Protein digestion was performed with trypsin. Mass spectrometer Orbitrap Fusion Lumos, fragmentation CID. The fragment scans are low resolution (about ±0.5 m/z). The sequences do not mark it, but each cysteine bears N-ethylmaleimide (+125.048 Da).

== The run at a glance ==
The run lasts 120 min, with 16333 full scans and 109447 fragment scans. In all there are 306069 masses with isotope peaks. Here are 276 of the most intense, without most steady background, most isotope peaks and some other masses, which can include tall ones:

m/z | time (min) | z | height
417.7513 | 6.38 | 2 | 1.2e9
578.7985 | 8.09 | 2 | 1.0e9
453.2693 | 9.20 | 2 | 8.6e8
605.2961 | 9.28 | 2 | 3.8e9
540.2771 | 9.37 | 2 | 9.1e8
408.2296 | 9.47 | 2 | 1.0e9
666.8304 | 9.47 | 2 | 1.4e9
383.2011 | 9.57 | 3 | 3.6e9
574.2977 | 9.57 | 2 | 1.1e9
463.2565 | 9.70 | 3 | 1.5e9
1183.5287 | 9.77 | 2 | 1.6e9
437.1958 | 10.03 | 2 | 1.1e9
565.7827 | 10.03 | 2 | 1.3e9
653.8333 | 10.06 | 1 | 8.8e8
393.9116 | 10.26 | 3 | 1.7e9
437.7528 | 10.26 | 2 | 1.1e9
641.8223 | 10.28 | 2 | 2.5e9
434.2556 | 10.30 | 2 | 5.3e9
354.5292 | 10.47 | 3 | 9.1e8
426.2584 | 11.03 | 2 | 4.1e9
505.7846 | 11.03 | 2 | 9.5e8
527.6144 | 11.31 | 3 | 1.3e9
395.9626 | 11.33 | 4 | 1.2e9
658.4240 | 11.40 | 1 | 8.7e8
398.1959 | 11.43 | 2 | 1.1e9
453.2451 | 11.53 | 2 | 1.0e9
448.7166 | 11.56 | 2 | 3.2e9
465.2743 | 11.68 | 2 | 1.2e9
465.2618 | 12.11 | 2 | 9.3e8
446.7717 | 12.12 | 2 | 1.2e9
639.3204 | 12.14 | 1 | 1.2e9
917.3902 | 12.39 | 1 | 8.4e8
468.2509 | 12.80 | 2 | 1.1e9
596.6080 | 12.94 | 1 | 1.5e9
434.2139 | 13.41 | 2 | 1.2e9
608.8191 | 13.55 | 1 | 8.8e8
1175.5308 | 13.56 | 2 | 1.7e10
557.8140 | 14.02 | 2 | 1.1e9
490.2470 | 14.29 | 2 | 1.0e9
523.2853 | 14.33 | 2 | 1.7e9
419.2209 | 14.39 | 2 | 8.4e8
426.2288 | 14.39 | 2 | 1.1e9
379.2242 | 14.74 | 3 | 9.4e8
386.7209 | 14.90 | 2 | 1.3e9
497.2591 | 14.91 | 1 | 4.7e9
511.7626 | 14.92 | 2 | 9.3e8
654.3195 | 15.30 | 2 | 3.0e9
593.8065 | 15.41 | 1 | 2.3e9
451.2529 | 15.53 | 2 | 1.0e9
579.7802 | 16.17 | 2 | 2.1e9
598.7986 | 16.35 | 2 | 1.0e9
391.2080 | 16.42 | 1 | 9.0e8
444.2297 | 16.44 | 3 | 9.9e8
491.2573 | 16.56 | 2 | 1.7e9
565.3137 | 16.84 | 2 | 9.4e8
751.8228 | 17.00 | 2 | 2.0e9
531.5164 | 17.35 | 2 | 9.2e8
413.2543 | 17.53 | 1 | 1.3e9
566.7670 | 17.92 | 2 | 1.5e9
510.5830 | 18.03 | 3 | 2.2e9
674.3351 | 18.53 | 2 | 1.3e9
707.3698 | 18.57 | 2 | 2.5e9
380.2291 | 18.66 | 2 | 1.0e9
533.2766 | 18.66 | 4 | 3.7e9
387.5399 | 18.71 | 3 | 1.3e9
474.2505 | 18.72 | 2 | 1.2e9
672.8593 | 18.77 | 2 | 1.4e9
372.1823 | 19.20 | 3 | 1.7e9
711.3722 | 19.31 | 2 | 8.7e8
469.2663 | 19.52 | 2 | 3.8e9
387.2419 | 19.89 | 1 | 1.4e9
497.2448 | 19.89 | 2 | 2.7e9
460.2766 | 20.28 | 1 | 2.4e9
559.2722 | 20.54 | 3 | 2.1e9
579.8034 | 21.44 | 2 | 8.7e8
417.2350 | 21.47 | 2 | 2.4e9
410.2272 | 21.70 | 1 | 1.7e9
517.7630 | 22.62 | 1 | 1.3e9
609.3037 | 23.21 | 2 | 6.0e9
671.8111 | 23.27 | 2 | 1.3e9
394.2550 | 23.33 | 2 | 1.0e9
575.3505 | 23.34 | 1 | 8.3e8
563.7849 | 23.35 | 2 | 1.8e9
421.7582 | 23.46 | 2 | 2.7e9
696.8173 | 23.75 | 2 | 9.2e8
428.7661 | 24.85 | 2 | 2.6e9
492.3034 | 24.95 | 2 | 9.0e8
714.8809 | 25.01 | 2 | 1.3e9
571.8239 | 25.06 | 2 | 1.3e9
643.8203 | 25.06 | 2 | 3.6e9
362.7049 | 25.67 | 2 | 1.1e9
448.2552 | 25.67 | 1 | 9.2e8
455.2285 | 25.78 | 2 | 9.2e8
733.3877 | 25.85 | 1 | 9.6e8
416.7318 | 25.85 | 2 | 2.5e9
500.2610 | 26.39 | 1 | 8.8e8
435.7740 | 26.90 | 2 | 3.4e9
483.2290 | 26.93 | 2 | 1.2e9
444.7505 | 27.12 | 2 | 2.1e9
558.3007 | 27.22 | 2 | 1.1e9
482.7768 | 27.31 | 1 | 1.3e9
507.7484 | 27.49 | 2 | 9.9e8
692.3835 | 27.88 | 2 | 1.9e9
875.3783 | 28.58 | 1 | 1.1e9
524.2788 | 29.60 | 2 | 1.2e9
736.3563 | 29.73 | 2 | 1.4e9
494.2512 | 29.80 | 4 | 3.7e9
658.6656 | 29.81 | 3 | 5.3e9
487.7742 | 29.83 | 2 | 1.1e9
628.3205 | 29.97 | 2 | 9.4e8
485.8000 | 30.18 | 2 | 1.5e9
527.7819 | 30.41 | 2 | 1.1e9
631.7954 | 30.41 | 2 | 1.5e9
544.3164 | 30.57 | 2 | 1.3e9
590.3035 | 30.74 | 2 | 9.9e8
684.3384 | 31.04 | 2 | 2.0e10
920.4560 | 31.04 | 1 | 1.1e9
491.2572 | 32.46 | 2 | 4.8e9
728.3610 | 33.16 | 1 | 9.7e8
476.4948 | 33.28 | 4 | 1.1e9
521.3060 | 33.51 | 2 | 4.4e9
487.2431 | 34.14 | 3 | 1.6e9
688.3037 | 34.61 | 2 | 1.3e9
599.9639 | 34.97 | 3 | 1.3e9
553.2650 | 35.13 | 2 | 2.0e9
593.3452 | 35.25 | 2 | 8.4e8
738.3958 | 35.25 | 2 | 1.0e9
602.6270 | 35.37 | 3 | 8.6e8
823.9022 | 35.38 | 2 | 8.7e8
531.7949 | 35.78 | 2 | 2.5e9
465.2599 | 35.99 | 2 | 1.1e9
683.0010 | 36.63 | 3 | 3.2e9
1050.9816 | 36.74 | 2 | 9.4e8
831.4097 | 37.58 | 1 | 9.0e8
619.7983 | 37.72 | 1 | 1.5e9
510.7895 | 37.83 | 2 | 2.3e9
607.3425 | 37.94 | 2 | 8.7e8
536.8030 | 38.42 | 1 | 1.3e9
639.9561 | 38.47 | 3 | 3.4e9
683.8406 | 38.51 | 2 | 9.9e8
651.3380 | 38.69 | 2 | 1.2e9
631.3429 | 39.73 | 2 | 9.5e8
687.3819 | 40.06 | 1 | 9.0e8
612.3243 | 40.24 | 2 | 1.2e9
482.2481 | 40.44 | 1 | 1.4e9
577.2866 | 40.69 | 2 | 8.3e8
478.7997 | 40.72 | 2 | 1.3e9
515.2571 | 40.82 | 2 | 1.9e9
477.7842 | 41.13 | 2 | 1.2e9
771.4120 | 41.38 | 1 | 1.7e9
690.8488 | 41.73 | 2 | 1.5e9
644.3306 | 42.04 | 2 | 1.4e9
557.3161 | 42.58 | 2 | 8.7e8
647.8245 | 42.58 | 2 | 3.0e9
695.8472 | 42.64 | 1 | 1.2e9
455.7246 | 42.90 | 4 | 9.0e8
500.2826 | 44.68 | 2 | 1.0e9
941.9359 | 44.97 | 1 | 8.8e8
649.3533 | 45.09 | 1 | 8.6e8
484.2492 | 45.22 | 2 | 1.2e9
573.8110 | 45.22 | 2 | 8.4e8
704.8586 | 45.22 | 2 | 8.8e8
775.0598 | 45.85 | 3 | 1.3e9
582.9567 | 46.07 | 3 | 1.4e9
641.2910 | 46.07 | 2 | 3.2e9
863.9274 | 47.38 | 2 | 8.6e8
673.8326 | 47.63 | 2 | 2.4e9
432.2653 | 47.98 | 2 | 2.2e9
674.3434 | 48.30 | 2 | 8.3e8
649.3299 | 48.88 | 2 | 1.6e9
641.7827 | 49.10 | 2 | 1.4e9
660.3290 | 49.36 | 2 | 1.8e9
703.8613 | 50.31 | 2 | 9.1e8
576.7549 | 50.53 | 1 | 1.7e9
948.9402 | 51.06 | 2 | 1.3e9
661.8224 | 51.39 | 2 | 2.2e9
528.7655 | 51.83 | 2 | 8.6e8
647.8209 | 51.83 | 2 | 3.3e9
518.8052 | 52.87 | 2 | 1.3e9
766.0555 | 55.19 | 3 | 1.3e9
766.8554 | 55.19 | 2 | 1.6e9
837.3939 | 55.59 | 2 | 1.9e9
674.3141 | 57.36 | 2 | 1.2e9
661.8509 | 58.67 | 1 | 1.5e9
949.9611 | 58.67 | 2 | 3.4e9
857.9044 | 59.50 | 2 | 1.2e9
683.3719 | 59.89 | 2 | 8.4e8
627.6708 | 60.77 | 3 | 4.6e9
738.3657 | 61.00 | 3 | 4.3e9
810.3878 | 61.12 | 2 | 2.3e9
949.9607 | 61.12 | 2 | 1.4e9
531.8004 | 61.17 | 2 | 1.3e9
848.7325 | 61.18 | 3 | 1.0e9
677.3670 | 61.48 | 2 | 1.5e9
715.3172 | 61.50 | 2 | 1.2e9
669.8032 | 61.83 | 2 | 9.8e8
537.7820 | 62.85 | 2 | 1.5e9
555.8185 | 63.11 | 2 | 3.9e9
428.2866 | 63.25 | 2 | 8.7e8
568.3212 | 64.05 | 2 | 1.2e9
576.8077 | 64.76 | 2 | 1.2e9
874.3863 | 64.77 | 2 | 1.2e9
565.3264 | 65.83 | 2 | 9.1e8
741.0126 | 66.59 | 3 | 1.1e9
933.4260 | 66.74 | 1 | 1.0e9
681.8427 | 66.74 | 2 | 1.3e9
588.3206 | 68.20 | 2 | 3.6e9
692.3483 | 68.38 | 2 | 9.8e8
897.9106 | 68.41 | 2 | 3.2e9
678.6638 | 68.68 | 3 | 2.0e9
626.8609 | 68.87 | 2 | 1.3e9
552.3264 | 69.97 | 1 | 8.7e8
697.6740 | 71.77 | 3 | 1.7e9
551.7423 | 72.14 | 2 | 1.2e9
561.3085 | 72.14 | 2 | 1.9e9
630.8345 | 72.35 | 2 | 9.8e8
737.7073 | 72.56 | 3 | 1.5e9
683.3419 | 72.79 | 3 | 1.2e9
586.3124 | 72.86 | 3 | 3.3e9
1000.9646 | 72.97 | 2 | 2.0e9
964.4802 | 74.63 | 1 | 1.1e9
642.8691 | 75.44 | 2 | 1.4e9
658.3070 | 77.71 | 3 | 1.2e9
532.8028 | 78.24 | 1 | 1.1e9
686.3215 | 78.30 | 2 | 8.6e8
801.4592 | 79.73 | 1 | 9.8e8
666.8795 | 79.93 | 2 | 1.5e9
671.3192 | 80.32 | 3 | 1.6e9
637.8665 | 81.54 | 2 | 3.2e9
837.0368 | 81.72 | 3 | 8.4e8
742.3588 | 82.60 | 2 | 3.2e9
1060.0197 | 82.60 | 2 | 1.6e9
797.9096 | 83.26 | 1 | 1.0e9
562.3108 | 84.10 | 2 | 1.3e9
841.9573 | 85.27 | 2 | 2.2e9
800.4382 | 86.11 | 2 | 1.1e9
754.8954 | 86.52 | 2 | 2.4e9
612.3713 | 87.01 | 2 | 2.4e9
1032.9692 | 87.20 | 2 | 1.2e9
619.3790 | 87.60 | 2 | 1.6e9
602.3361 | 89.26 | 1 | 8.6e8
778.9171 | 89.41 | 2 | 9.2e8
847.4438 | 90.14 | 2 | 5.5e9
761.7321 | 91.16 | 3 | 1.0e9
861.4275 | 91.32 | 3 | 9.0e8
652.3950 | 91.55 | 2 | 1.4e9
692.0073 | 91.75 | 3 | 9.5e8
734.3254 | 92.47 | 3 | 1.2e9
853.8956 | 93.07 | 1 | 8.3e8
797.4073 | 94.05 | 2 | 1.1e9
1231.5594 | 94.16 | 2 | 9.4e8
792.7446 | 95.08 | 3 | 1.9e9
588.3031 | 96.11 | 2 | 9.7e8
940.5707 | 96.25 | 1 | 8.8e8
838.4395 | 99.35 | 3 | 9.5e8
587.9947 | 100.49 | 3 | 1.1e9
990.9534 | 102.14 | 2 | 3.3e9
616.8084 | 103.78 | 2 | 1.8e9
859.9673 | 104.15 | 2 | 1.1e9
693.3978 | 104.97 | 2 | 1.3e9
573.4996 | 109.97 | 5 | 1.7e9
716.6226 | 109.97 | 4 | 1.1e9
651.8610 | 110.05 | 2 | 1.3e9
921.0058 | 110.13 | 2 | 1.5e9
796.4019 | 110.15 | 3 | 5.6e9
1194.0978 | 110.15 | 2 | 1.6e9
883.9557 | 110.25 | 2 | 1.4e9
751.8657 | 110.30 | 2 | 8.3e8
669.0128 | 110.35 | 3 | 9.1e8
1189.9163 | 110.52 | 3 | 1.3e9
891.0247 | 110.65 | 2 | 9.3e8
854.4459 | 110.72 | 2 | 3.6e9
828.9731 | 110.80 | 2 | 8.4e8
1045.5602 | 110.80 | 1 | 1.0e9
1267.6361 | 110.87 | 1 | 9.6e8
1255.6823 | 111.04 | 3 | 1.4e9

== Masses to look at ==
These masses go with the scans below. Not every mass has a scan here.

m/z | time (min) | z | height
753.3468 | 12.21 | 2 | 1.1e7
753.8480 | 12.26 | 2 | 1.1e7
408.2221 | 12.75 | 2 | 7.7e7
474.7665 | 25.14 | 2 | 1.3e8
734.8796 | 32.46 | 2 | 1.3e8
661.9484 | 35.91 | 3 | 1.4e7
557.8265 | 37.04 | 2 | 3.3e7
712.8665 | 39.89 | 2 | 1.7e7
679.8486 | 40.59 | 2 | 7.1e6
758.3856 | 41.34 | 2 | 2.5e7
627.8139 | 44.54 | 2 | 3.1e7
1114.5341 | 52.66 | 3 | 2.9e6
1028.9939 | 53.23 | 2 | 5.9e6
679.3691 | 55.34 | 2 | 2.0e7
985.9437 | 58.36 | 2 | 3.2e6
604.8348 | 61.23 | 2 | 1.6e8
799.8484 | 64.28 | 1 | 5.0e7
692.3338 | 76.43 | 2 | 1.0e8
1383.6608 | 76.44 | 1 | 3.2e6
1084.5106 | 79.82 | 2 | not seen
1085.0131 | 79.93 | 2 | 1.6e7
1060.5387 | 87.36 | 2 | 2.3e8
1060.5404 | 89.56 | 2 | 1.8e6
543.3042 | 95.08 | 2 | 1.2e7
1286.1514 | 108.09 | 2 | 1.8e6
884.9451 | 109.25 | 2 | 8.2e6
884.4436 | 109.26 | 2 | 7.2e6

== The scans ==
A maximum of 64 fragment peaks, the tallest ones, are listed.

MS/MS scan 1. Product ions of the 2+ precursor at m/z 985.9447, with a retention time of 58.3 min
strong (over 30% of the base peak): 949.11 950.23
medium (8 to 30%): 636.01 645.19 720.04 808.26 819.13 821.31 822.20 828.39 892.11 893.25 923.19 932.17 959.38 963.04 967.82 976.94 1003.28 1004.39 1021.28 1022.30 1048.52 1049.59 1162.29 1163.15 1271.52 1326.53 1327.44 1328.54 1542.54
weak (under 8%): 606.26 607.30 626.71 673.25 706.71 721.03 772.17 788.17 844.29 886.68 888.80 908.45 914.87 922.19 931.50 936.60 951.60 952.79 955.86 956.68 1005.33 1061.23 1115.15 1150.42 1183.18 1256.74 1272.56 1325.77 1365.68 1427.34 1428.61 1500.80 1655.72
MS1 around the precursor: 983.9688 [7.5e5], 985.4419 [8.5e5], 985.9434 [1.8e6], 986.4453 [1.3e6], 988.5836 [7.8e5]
Ions assigned: none
Leading candidate: unassigned

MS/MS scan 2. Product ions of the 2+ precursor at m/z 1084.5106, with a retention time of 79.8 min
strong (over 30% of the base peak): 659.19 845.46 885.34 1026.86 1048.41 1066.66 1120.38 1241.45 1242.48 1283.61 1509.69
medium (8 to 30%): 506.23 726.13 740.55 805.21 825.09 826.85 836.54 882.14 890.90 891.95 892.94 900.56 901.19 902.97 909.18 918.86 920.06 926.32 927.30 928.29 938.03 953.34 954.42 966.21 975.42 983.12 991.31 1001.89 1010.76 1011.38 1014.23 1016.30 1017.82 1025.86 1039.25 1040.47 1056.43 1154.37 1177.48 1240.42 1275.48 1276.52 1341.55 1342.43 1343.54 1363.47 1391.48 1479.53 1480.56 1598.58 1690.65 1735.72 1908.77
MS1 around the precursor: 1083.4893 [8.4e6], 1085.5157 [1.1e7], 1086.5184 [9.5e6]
Ions assigned: 659.19 -> y6, 885.34 -> y8 +PE, 1048.41 -> y9 +Y, 1177.48 -> y10 +E, 1363.47 -> y12 +GE, 805.21 -> b7, 991.31 -> b9 +GE, 1120.38 -> b10 +E, 1283.61 -> b11 +Y, 1509.69 -> b13 +PE, 1735.72 -> b15 +PE, 975.42 -> b17++ +TL, 845.46 -> b8-NH3
Leading candidate: KVTVETFGEEYPEPETLAE (highly likely)

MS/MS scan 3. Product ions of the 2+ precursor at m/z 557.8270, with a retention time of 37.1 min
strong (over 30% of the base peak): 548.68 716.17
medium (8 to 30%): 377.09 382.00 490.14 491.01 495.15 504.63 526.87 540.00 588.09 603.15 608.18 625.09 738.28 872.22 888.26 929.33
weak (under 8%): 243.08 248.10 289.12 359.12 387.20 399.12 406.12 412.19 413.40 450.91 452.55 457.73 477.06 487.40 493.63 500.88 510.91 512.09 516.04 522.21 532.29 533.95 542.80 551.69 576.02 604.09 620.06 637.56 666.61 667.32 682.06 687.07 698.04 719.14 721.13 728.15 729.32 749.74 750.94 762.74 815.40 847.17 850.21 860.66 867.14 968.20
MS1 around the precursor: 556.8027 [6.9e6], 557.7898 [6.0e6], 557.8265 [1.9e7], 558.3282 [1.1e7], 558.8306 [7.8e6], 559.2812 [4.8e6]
Ions assigned: 248.10 -> y2 +TK, 377.09 -> y3 +E, 490.14 -> y4 +I, 603.15 -> y5 +L, 716.17 -> y6 +I, 815.40 -> y7 +V, 872.22 -> y8 +G, 929.33 -> y9 +G, 243.08 -> b3 +ANG, 625.09 -> b7, 738.28 -> b8 +I, 867.14 -> b9 +E, 968.20 -> b10 +T, 382.00 -> b5-NH3, 495.15 -> b6-NH3, 608.18 -> b7-NH3, 721.13 -> b8-NH3, 850.21 -> b9-NH3, 548.68 -> p-H2O++, 604.09 -> y5 isotope
Leading candidate: ANGGVILIETK (almost certain)

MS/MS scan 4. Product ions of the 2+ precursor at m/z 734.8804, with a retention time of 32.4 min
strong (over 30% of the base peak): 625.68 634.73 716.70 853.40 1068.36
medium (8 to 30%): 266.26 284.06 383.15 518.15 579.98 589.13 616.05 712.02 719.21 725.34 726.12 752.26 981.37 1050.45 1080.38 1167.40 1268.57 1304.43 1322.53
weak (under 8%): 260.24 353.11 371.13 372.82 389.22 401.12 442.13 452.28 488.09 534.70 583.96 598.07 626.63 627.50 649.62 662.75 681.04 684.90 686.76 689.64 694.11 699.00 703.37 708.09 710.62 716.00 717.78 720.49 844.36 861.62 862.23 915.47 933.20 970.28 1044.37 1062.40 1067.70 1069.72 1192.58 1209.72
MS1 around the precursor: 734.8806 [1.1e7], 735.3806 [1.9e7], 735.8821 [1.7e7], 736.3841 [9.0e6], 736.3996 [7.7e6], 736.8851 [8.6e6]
Ions assigned: 260.24 -> y2 +IK, 389.22 -> y3 +E, 518.15 -> y4 +E, 589.13 -> y5 +A, 752.26 -> y6 +Y, 853.40 -> y7 +T, 981.37 -> y8 +Q, 1068.36 -> y9 +S, 534.70 -> y9++, 1167.40 -> y10 +V, 1268.57 -> y11 +T, 634.73 -> y11++, 401.12 -> b4, 488.09 -> b5 +S, 616.05 -> b6 +Q, 1080.38 -> b10, 1322.53 -> b12 +EI, 371.13 -> y3-H2O, 1050.45 -> y9-H2O, 625.68 -> y11-H2O++, 284.06 -> b3-H2O, 383.15 -> b4-H2O, 598.07 -> b6-H2O, 862.23 -> b8-H2O, 1062.40 -> b10-H2O, 1304.43 -> b12-H2O
Leading candidate: VTTVSQTYAEEIK (almost certain)

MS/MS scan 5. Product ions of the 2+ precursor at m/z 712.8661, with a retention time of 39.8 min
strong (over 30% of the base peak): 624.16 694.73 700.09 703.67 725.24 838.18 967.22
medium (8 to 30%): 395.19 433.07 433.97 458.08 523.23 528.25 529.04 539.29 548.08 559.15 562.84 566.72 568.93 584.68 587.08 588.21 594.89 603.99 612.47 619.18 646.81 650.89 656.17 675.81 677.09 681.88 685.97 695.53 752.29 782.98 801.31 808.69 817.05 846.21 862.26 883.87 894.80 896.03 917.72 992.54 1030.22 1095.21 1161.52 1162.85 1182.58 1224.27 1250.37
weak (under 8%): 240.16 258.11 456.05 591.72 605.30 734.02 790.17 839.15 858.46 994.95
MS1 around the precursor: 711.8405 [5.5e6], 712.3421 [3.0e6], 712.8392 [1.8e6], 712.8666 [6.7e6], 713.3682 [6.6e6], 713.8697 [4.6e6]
Ions assigned: 395.19 -> y3 +TFK, 523.23 -> y4 +Q, 624.16 -> y5 +T, 725.24 -> y6 +T, 838.18 -> y7 +I, 967.22 -> y8 +E, 1095.21 -> y9 +Q, 548.08 -> y9++, 1224.27 -> y10 +E, 656.17 -> y11++ +S, 458.08 -> b4, 587.08 -> b5 +E, 700.09 -> b6 +I, 801.31 -> b7 +T, 1030.22 -> b9 +TQ, 568.93 -> b5-H2O, 559.15 -> a5, 703.67 -> p-H2O++, 588.21 -> b5 isotope, 839.15 -> y7 isotope
Leading candidate: ISEQEITTQTFK (almost certain)

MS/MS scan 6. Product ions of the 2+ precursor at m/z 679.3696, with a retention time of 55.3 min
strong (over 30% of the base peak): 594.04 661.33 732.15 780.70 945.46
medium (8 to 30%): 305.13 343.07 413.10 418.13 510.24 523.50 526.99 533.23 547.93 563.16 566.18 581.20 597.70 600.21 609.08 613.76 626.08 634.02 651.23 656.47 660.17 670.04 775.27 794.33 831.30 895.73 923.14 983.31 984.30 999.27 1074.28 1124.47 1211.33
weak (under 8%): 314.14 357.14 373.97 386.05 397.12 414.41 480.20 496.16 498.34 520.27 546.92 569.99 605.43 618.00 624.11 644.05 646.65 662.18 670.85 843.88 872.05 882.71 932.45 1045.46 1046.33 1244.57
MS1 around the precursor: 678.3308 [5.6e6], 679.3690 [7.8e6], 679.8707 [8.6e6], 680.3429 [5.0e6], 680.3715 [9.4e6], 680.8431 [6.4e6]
Ions assigned: 305.13 -> y3 +ASK, 418.13 -> y4 +L, 732.15 -> y7 +NAE, 831.30 -> y8 +V, 945.46 -> y9 +N, 1074.28 -> y10 +E, 594.04 -> y11++ +L, 1244.57 -> y12 +G, 413.10 -> b4, 526.99 -> b5 +N, 626.08 -> b6 +V, 1124.47 -> b11, 1211.33 -> b12 +S, 600.21 -> y6-H2O, 510.24 -> b5-NH3, 609.08 -> b6-NH3, 794.33 -> b8-NH3
Leading candidate: IGLENVNAELASK (almost certain)

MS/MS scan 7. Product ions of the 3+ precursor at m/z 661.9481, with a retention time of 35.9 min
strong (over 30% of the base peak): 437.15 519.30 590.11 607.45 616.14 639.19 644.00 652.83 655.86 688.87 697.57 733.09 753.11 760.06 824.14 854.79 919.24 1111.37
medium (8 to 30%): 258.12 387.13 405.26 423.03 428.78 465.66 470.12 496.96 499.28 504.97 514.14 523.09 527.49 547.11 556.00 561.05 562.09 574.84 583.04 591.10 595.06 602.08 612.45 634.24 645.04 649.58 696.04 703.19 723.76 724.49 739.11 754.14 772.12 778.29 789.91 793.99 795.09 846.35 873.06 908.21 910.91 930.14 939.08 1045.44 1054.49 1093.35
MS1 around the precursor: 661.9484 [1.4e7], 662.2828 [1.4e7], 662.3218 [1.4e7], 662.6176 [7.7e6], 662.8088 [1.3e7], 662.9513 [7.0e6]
Ions assigned: 519.30 -> y4, 590.11 -> y5 +A, 753.11 -> y6 +Y, 939.08 -> y7 +W, 470.12 -> y7++, 527.49 -> y8++ +D, 1111.37 -> y9 +G, 556.00 -> y9++, 703.19 -> b6, 760.06 -> b7 +G, 873.06 -> b8 +L, 437.15 -> b8++, 930.14 -> b9 +G, 465.66 -> b9++, 1045.44 -> b10 +D, 523.09 -> b10++, 697.57 -> b12++ +WY, 733.09 -> b13++ +A, 854.79 -> b15++ +NE, 919.24 -> b16++ +E, 514.14 -> b10-H2O++, 387.13 -> b3 or y3-H2O, 616.14 -> b5 or b11++, 655.86 -> p-H2O+++, 591.10 -> y5 isotope, 754.14 -> y6 isotope
Leading candidate: RDDDNSGLGDWYANEEK (almost certain)

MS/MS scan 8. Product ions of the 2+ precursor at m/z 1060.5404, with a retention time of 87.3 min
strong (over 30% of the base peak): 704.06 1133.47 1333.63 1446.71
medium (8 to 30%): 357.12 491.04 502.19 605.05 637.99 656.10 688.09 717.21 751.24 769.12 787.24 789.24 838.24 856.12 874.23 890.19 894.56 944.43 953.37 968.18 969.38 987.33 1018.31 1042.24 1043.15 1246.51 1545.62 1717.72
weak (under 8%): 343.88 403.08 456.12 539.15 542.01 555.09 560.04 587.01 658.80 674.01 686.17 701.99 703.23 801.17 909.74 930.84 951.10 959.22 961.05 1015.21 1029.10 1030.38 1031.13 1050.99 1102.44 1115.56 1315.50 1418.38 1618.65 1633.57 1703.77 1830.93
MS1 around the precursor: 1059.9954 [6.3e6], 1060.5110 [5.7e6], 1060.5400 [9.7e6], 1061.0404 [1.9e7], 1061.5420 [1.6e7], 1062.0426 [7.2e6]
Ions assigned: 403.08 -> y3 +IDR, 502.19 -> y4 +V, 688.09 -> y6 +GE, 789.24 -> y7 +T, 890.19 -> y8 +T, 1018.31 -> y9 +Q, 1133.47 -> y10 +D, 1246.51 -> y11 +L, 1333.63 -> y12 +S, 1446.71 -> y13 +I, 1545.62 -> y14 +V, 1703.77 -> y16 +GT, 909.74 -> y17++ +D, 953.37 -> y18++ +S, 674.01 -> b7, 787.24 -> b8 +I, 874.23 -> b9 +S, 987.33 -> b10 +L, 1102.44 -> b11 +D, 1618.65 -> b16, 1717.72 -> b17 +V, 1830.93 -> b18 +I, 1115.56 -> y10-H2O, 1315.50 -> y12-H2O, 944.43 -> y18-H2O++, 456.12 -> b5-H2O, 656.10 -> b7-H2O, 769.12 -> b8-H2O, 856.12 -> b9-H2O
Leading candidate: TLSDGTVISLDQTTGEVIDR (almost certain)

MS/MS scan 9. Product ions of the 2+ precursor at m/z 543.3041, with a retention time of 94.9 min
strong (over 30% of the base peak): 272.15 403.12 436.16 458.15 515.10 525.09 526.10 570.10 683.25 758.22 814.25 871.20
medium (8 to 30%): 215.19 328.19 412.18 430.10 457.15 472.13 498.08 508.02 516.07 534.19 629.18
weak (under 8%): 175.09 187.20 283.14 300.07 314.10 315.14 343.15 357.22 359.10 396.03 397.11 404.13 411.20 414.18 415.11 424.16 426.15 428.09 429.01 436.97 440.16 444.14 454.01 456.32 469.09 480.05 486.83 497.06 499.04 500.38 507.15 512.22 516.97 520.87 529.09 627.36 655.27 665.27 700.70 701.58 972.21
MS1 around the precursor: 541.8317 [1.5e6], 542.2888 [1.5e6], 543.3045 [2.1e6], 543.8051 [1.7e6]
Ions assigned: 175.09 -> y1 +R, 272.15 -> y2 +P, 403.12 -> y3 +M, 629.18 -> y5 +IL, 758.22 -> y6 +E, 871.20 -> y7 +I, 436.16 -> y7++, 215.19 -> b2 +DV, 328.19 -> b3 +I, 457.15 -> b4 +E, 570.10 -> b5 +I, 683.25 -> b6 +L, 814.25 -> b7 +M, 498.08 -> y4-H2O, 665.27 -> b6-H2O, 300.07 -> a3, 655.27 -> a6, 534.19 -> p-H2O++, 404.13 -> y3 isotope
Leading candidate: DVIEILMPR (almost certain)

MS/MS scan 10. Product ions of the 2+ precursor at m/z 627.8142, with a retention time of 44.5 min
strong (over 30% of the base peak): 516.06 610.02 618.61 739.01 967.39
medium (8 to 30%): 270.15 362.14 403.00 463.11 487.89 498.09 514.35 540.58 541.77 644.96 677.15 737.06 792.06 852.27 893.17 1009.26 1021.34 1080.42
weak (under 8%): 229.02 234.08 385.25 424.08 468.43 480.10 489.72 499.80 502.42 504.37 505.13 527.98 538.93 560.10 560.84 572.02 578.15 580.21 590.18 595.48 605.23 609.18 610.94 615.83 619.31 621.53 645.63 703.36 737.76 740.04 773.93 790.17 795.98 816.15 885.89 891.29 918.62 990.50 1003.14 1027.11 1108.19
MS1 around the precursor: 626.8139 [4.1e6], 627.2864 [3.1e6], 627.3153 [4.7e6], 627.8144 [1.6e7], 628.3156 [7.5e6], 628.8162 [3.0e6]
Ions assigned: 234.08 -> y2 +SK, 362.14 -> y3 +Q, 463.11 -> y4 +T, 610.02 -> y5 +F, 739.01 -> y6 +E, 852.27 -> y7 +I, 967.39 -> y8 +D, 1080.42 -> y9 +L, 540.58 -> y9++, 403.00 -> b4, 516.06 -> b5 +I, 644.96 -> b6 +E, 792.06 -> b7 +F, 893.17 -> b8 +T, 1021.34 -> b9 +Q, 270.15 -> b3-H2O, 498.09 -> b5-H2O, 618.61 -> p-H2O++, 610.94 -> y5 isotope, 740.04 -> y6 isotope
Leading candidate: SSLDIEFTQSK (almost certain)

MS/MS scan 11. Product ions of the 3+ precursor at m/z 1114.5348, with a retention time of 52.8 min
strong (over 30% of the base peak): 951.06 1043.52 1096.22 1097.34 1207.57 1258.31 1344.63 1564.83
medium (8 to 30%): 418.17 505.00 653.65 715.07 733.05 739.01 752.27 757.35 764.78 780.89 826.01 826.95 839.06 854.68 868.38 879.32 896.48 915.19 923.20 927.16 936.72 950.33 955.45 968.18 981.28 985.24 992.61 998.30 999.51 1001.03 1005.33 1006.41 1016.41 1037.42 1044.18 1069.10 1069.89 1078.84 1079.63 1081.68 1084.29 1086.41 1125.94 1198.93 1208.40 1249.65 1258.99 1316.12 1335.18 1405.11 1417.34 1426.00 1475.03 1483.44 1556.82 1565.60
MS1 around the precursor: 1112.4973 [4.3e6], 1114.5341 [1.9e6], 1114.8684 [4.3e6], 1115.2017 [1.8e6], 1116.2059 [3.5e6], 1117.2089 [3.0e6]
Ions assigned: 418.17 -> y3 +DRK, 1005.33 -> y9, 923.20 -> y18++, 1001.03 -> y19++ +R, 1207.57 -> y23++, 1258.31 -> y24++ +T, 1316.12 -> y25++ +D, 1344.63 -> y26++ +G, 1426.00 -> y27++ +Y, 951.06 -> y27+++, 1483.44 -> y28++ +D, 1564.83 -> y29++ +Y, 1043.52 -> y29+++, 1081.68 -> b10, 1405.11 -> b27++
Leading candidate: IVYDYGDTPGMQRPVSGNSNALGSQSLDDRK selected as M+1 (almost certain)

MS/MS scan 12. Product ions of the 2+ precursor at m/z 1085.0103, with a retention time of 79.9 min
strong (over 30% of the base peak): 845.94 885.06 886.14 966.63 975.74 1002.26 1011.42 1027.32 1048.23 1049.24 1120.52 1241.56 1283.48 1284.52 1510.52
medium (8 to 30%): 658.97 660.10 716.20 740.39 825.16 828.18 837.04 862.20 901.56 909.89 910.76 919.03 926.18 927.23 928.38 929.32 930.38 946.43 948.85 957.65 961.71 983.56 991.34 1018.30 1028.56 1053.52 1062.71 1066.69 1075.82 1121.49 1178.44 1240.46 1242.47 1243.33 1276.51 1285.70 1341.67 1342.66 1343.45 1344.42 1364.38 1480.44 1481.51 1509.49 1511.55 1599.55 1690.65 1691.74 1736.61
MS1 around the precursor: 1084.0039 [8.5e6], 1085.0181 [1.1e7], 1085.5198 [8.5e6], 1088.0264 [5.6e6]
Ions assigned: 658.97 -> y6, 885.06 -> y8 +PE, 1048.23 -> y9 +Y, 1510.52 -> y13, 862.20 -> b8, 991.34 -> b9 +E, 1120.52 -> b10 +E, 1283.48 -> b11 +Y, 1509.49 -> b13 +PE, 886.14 -> y8 isotope, 1121.49 -> b10 isotope, 1511.55 -> y13 isotope
Leading candidate: KVTVETFGEEYPEPETLAE selected as M+1 (highly likely)

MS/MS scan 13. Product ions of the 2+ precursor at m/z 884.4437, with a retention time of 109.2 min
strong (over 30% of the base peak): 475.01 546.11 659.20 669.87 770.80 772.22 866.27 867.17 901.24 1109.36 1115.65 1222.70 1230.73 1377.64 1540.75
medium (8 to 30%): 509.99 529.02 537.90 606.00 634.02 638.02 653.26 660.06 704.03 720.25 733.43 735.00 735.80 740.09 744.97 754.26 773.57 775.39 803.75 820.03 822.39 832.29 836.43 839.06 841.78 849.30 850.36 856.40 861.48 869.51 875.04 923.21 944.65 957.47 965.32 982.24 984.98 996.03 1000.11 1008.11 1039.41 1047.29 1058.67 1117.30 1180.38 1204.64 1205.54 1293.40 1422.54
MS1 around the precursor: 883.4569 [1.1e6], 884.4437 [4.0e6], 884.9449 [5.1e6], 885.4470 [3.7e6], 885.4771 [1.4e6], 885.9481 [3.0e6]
Ions assigned: 475.01 -> y4, 546.11 -> y5 +A, 659.20 -> y6 +I, 772.22 -> y7 +L, 901.24 -> y8 +E, 1115.65 -> y10 +DV, 1230.73 -> y11 +D, 1377.64 -> y12 +F, 1540.75 -> y13 +Y, 770.80 -> y13++, 537.90 -> b4, 653.26 -> b5 +D, 1109.36 -> b9, 1293.40 -> b11 +IA, 1422.54 -> b12 +E, 529.02 -> y5-NH3, 754.26 -> y7-H2O, 849.30 -> b7-H2O, 509.99 -> a4, 740.09 -> a6, 660.06 -> y6 isotope
Leading candidate: INYFDDVELIAEQAK (almost certain)

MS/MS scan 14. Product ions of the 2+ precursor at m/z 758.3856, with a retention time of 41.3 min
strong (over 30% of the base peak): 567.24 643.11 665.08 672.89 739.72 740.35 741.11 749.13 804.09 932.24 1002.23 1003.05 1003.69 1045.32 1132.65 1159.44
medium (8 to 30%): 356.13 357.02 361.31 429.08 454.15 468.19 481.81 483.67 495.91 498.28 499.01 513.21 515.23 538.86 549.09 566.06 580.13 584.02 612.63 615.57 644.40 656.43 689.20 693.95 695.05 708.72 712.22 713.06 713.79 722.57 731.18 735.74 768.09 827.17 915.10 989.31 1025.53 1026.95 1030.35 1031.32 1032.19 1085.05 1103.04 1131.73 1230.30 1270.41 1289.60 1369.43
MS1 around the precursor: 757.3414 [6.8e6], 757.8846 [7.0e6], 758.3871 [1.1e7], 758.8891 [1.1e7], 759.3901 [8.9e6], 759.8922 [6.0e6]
Ions assigned: 689.20 -> y7, 804.09 -> y8 +D, 932.24 -> y9 +Q, 1045.32 -> y10 +L, 1159.44 -> y11 +N, 580.13 -> y11++, 1230.30 -> y12 +A, 665.08 -> y13++ +V, 708.72 -> y14++ +S, 357.02 -> b4, 712.22 -> b7 +NLQ, 827.17 -> b8 +D, 1369.43 -> b14, 454.15 -> b5-NH3, 567.24 -> b6-NH3, 749.13 -> p-H2O++
Leading candidate: VSVANLQDGDEAGIK (almost certain)

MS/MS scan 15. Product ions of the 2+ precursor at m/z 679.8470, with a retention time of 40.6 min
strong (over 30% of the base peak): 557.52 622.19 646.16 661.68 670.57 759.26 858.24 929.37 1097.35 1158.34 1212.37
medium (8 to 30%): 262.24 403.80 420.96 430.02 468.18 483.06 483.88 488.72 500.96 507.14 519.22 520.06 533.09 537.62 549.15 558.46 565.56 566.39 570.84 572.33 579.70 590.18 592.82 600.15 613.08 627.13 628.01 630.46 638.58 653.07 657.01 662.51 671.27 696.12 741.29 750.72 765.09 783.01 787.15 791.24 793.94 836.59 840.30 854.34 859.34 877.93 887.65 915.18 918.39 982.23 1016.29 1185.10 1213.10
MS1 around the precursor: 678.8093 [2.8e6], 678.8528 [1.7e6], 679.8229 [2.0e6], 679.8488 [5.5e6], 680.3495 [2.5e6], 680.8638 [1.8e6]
Ions assigned: 533.09 -> y4, 646.16 -> y5 +I, 759.26 -> y6 +L, 858.24 -> y7 +V, 929.37 -> y8 +A, 557.52 -> y10++ +NA, 622.19 -> y11++ +E, 430.02 -> b4, 500.96 -> b5 +A, 600.15 -> b6 +V, 1097.35 -> b10, 1212.37 -> b11 +D, 741.29 -> y6-H2O, 840.30 -> y7-H2O, 483.06 -> b5-H2O, 696.12 -> b7-NH3, 670.57 -> p-H2O++, 859.34 -> y7 isotope
Leading candidate: DENAAVLIRDDK (almost certain)

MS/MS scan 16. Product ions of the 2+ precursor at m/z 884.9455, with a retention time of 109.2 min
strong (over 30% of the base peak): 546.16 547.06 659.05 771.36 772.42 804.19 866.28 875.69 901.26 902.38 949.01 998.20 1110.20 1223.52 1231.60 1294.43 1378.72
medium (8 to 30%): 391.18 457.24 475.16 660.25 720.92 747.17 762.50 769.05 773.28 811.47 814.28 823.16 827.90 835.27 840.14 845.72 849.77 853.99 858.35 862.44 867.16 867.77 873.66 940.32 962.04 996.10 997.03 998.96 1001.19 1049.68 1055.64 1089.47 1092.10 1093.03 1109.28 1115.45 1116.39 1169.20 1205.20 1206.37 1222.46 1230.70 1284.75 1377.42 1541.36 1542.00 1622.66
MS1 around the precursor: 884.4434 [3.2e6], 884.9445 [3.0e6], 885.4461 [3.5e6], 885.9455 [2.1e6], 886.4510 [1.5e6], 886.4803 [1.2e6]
Ions assigned: 475.16 -> y4, 546.16 -> y5 +A, 659.05 -> y6 +I, 901.26 -> y8 +EL, 1115.45 -> y10 +DV, 1230.70 -> y11 +D, 1377.42 -> y12 +F, 771.36 -> y13++ +Y, 827.90 -> y14++ +N, 391.18 -> b3 +INY, 1109.28 -> b9, 1222.46 -> b10 +I, 875.69 -> p-H2O++, 1116.39 -> y10 isotope
Leading candidate: INYFDDVELIAEQAK selected as M+1 (almost certain)

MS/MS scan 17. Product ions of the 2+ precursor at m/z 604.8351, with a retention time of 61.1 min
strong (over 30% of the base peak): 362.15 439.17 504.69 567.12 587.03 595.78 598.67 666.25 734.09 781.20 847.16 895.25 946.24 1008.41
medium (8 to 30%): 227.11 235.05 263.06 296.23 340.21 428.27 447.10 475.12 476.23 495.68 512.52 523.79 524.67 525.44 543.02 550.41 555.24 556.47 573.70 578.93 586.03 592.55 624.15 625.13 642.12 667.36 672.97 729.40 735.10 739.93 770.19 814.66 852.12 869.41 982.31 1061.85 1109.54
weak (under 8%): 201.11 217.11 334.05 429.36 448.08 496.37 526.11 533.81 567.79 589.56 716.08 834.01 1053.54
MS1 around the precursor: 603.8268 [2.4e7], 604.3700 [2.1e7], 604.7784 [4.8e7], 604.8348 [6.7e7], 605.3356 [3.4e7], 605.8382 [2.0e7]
Ions assigned: 439.17 -> y4, 567.12 -> y5 +Q, 666.25 -> y6 +V, 334.05 -> y6++, 781.20 -> y7 +D, 895.25 -> y8 +N, 1008.41 -> y9 +L, 504.69 -> y9++, 1109.54 -> y10 +T, 555.24 -> y10++, 201.11 -> b2 +VT, 543.02 -> b5 +LND, 642.12 -> b6 +V, 770.19 -> b7 +Q, 869.41 -> b8 +V, 982.31 -> b9 +L, 1053.54 -> b10 +A, 526.11 -> b5-NH3, 624.15 -> b6-H2O, 625.13 -> b6-NH3, 595.78 -> p-H2O++, 667.36 -> y6 isotope
Leading candidate: VTLNDVQVLAH (almost certain)

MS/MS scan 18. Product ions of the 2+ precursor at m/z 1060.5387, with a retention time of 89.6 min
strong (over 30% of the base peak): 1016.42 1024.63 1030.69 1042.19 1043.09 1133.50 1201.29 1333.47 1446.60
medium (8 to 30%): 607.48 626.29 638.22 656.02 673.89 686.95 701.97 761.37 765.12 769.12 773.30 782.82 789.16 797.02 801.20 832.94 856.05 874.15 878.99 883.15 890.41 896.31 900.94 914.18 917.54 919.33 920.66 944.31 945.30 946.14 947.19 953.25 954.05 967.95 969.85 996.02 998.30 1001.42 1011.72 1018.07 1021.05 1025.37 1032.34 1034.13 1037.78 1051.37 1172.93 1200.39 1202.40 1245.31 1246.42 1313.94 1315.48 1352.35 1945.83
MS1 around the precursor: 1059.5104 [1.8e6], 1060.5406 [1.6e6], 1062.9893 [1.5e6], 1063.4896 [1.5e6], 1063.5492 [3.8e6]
The same precursor as scan 8, but 2 min later. Shared peaks include scan 8's b9, y7, y8, y10, y11, y12, y13 and y18++.
Ions assigned: 789.16 -> y7, 890.41 -> y8 +T, 1133.50 -> y10 +DQ, 1246.42 -> y11 +L, 1333.47 -> y12 +S, 1446.60 -> y13 +I, 773.30 -> y14++ +V, 953.25 -> y18++, 874.15 -> b9, 1945.83 -> b19, 1315.48 -> y12-H2O, 769.12 -> b8-H2O, 1051.37 -> p-H2O++
Leading candidate: TLSDGTVISLDQTTGEVIDR (almost certain)

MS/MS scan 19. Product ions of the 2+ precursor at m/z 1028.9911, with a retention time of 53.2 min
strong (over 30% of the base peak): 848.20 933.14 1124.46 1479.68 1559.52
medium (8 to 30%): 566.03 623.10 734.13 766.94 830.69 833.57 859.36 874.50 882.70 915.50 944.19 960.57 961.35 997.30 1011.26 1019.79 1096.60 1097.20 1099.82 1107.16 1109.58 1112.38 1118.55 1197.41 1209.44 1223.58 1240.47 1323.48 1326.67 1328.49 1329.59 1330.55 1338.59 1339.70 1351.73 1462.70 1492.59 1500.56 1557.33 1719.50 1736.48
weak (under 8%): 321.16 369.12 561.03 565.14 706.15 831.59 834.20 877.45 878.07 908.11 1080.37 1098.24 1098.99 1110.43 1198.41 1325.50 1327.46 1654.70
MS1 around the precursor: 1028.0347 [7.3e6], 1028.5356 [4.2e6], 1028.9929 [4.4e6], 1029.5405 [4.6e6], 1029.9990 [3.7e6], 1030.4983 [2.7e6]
Ions assigned: 321.16 -> y3 +SSK, 734.13 -> y7, 848.20 -> y8 +N, 961.35 -> y9 +L, 1124.46 -> y10 +Y, 1223.58 -> y11 +V, 1351.73 -> y12 +Q, 1479.68 -> y13 +Q, 882.70 -> y16++ +EGV, 706.15 -> b6, 834.20 -> b7 +Q, 933.14 -> b8 +V, 1096.60 -> b9 +Y, 1209.44 -> b10 +L, 1323.48 -> b11 +N, 1736.48 -> b15, 561.03 -> b5-NH3, 1492.59 -> b13-NH3, 1019.79 -> p-H2O++
Leading candidate: YEEGVQQVYLNGENISSK (almost certain)

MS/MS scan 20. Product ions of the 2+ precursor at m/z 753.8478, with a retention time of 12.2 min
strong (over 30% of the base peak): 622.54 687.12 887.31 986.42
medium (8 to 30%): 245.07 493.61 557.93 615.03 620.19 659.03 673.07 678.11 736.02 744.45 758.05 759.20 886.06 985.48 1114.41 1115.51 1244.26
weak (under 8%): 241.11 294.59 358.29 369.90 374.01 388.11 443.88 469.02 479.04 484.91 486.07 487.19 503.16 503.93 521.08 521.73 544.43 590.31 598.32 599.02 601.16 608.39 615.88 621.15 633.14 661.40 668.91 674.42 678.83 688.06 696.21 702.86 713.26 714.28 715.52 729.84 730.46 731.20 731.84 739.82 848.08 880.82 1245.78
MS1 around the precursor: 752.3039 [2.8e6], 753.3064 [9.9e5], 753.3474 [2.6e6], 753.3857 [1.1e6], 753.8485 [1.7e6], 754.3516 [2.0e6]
Ions assigned: 521.08 -> y4, 620.19 -> y5 +V, 557.93 -> b4, 659.03 -> b5 +T, 758.05 -> b6 +V, 886.06 -> b7 +Q, 985.48 -> b8 +V, 1114.41 -> b9 +E, 622.54 -> b10++ +E, 687.12 -> b11++ +E
Leading candidate: RHTYTVQVEEED selected as M+1 (almost certain)

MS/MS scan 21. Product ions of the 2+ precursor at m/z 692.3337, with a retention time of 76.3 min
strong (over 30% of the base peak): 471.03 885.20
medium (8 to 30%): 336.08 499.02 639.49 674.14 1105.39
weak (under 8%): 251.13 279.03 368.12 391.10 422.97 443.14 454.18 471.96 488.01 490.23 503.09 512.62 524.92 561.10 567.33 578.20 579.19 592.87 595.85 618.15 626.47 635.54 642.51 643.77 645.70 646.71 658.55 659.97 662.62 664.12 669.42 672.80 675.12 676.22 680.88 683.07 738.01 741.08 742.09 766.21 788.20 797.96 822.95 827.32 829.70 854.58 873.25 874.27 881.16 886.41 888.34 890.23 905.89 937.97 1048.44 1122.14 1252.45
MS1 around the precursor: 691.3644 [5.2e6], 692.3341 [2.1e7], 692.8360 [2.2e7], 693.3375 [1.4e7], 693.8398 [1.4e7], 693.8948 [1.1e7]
Ions assigned: 618.15 -> y5, 885.20 -> y8 +PGI, 443.14 -> y8++, 1048.44 -> y9 +Y, 524.92 -> y9++, 1105.39 -> y10 +G, 279.03 -> b2 +MF, 336.08 -> b3 +G, 499.02 -> b4 +Y, 766.21 -> b7 +PGI, 881.16 -> b8 +D, 578.20 -> b5-H2O, 251.13 -> a2, 471.03 -> a4
Leading candidate: MFGYPGIDLQDK (almost certain)

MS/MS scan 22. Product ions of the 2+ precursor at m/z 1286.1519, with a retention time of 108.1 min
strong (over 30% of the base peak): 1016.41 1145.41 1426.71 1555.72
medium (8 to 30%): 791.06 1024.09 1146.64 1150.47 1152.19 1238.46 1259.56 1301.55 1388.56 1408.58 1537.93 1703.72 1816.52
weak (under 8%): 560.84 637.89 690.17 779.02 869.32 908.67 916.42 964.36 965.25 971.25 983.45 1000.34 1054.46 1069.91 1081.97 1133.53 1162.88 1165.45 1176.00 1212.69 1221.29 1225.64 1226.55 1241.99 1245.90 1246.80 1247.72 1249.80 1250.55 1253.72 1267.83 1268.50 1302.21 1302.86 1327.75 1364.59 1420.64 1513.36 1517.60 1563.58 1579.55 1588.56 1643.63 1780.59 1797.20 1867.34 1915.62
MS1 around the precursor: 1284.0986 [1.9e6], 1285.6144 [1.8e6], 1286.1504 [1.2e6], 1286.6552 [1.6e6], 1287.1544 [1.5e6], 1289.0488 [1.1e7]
Ions assigned: 690.17 -> y5, 1016.41 -> y8 +PQT, 1145.41 -> y9 +E, 1301.55 -> y11 +GV, 1388.56 -> y12 +S, 1517.60 -> y13 +Q[Deamidated], 1588.56 -> y14 +A, 1703.72 -> y15 +D, 983.45 -> b10, 1054.46 -> b11 +A, 1426.71 -> b15, 1555.72 -> b16 +E, 1226.55 -> y10-H2O, 1165.45 -> b12-H2O, 1408.58 -> b15-H2O
Leading candidate: VLDGAVTVLDAQ[Deamidated]SGVEPQTETVWR (almost certain)

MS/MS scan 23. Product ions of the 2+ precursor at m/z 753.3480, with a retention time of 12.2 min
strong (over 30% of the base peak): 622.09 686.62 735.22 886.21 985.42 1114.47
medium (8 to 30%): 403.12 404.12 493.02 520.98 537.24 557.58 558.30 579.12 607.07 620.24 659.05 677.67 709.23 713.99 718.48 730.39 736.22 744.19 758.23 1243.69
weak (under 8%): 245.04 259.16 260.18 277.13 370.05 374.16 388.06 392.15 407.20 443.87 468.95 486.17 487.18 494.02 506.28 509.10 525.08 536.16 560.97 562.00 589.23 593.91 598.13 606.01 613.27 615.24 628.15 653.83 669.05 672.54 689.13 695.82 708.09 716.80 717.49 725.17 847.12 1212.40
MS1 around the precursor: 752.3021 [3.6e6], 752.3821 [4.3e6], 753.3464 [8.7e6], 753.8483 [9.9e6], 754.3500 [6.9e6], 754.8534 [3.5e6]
Ions assigned: 392.15 -> y3 +EED, 520.98 -> y4 +E, 620.24 -> y5 +V, 1212.40 -> y10, 558.30 -> b4, 659.05 -> b5 +T, 758.23 -> b6 +V, 886.21 -> b7 +Q, 985.42 -> b8 +V, 1114.47 -> b9 +E, 1243.69 -> b10 +E, 622.09 -> b10++, 686.62 -> b11++ +E, 245.04 -> y2-H2O, 374.16 -> y3-H2O, 277.13 -> b2-NH3, 730.39 -> a6 or y6-H2O, 744.19 -> p-H2O++
Leading candidate: RHTYTVQVEEED (almost certain)

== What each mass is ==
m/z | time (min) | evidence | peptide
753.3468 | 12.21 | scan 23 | RHTYTVQVEEED
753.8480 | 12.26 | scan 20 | RHTYTVQVEEED selected as M+1
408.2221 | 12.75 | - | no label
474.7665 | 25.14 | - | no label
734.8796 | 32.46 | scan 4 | VTTVSQTYAEEIK
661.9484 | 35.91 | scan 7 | RDDDNSGLGDWYANEEK
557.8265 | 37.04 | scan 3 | ANGGVILIETK
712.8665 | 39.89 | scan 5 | ISEQEITTQTFK
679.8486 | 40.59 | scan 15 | DENAAVLIRDDK
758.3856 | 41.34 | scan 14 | VSVANLQDGDEAGIK
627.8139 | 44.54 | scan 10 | SSLDIEFTQSK
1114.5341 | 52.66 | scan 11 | IVYDYGDTPGMQRPVSGNSNALGSQSLDDRK selected as M+1
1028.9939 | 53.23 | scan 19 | YEEGVQQVYLNGENISSK
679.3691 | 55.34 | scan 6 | IGLENVNAELASK
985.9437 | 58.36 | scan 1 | no label
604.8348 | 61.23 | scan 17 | VTLNDVQVLAH
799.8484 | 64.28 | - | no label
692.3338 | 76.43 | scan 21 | MFGYPGIDLQDK
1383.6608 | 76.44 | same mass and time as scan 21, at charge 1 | MFGYPGIDLQDK
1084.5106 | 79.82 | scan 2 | KVTVETFGEEYPEPETLAE
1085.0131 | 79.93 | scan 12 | KVTVETFGEEYPEPETLAE selected as M+1
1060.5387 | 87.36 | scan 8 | TLSDGTVISLDQTTGEVIDR
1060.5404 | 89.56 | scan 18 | TLSDGTVISLDQTTGEVIDR
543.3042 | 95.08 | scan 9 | DVIEILMPR
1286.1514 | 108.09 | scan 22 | VLDGAVTVLDAQ[Deamidated]SGVEPQTETVWR
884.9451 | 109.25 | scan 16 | INYFDDVELIAEQAK selected as M+1
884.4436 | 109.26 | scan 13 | INYFDDVELIAEQAK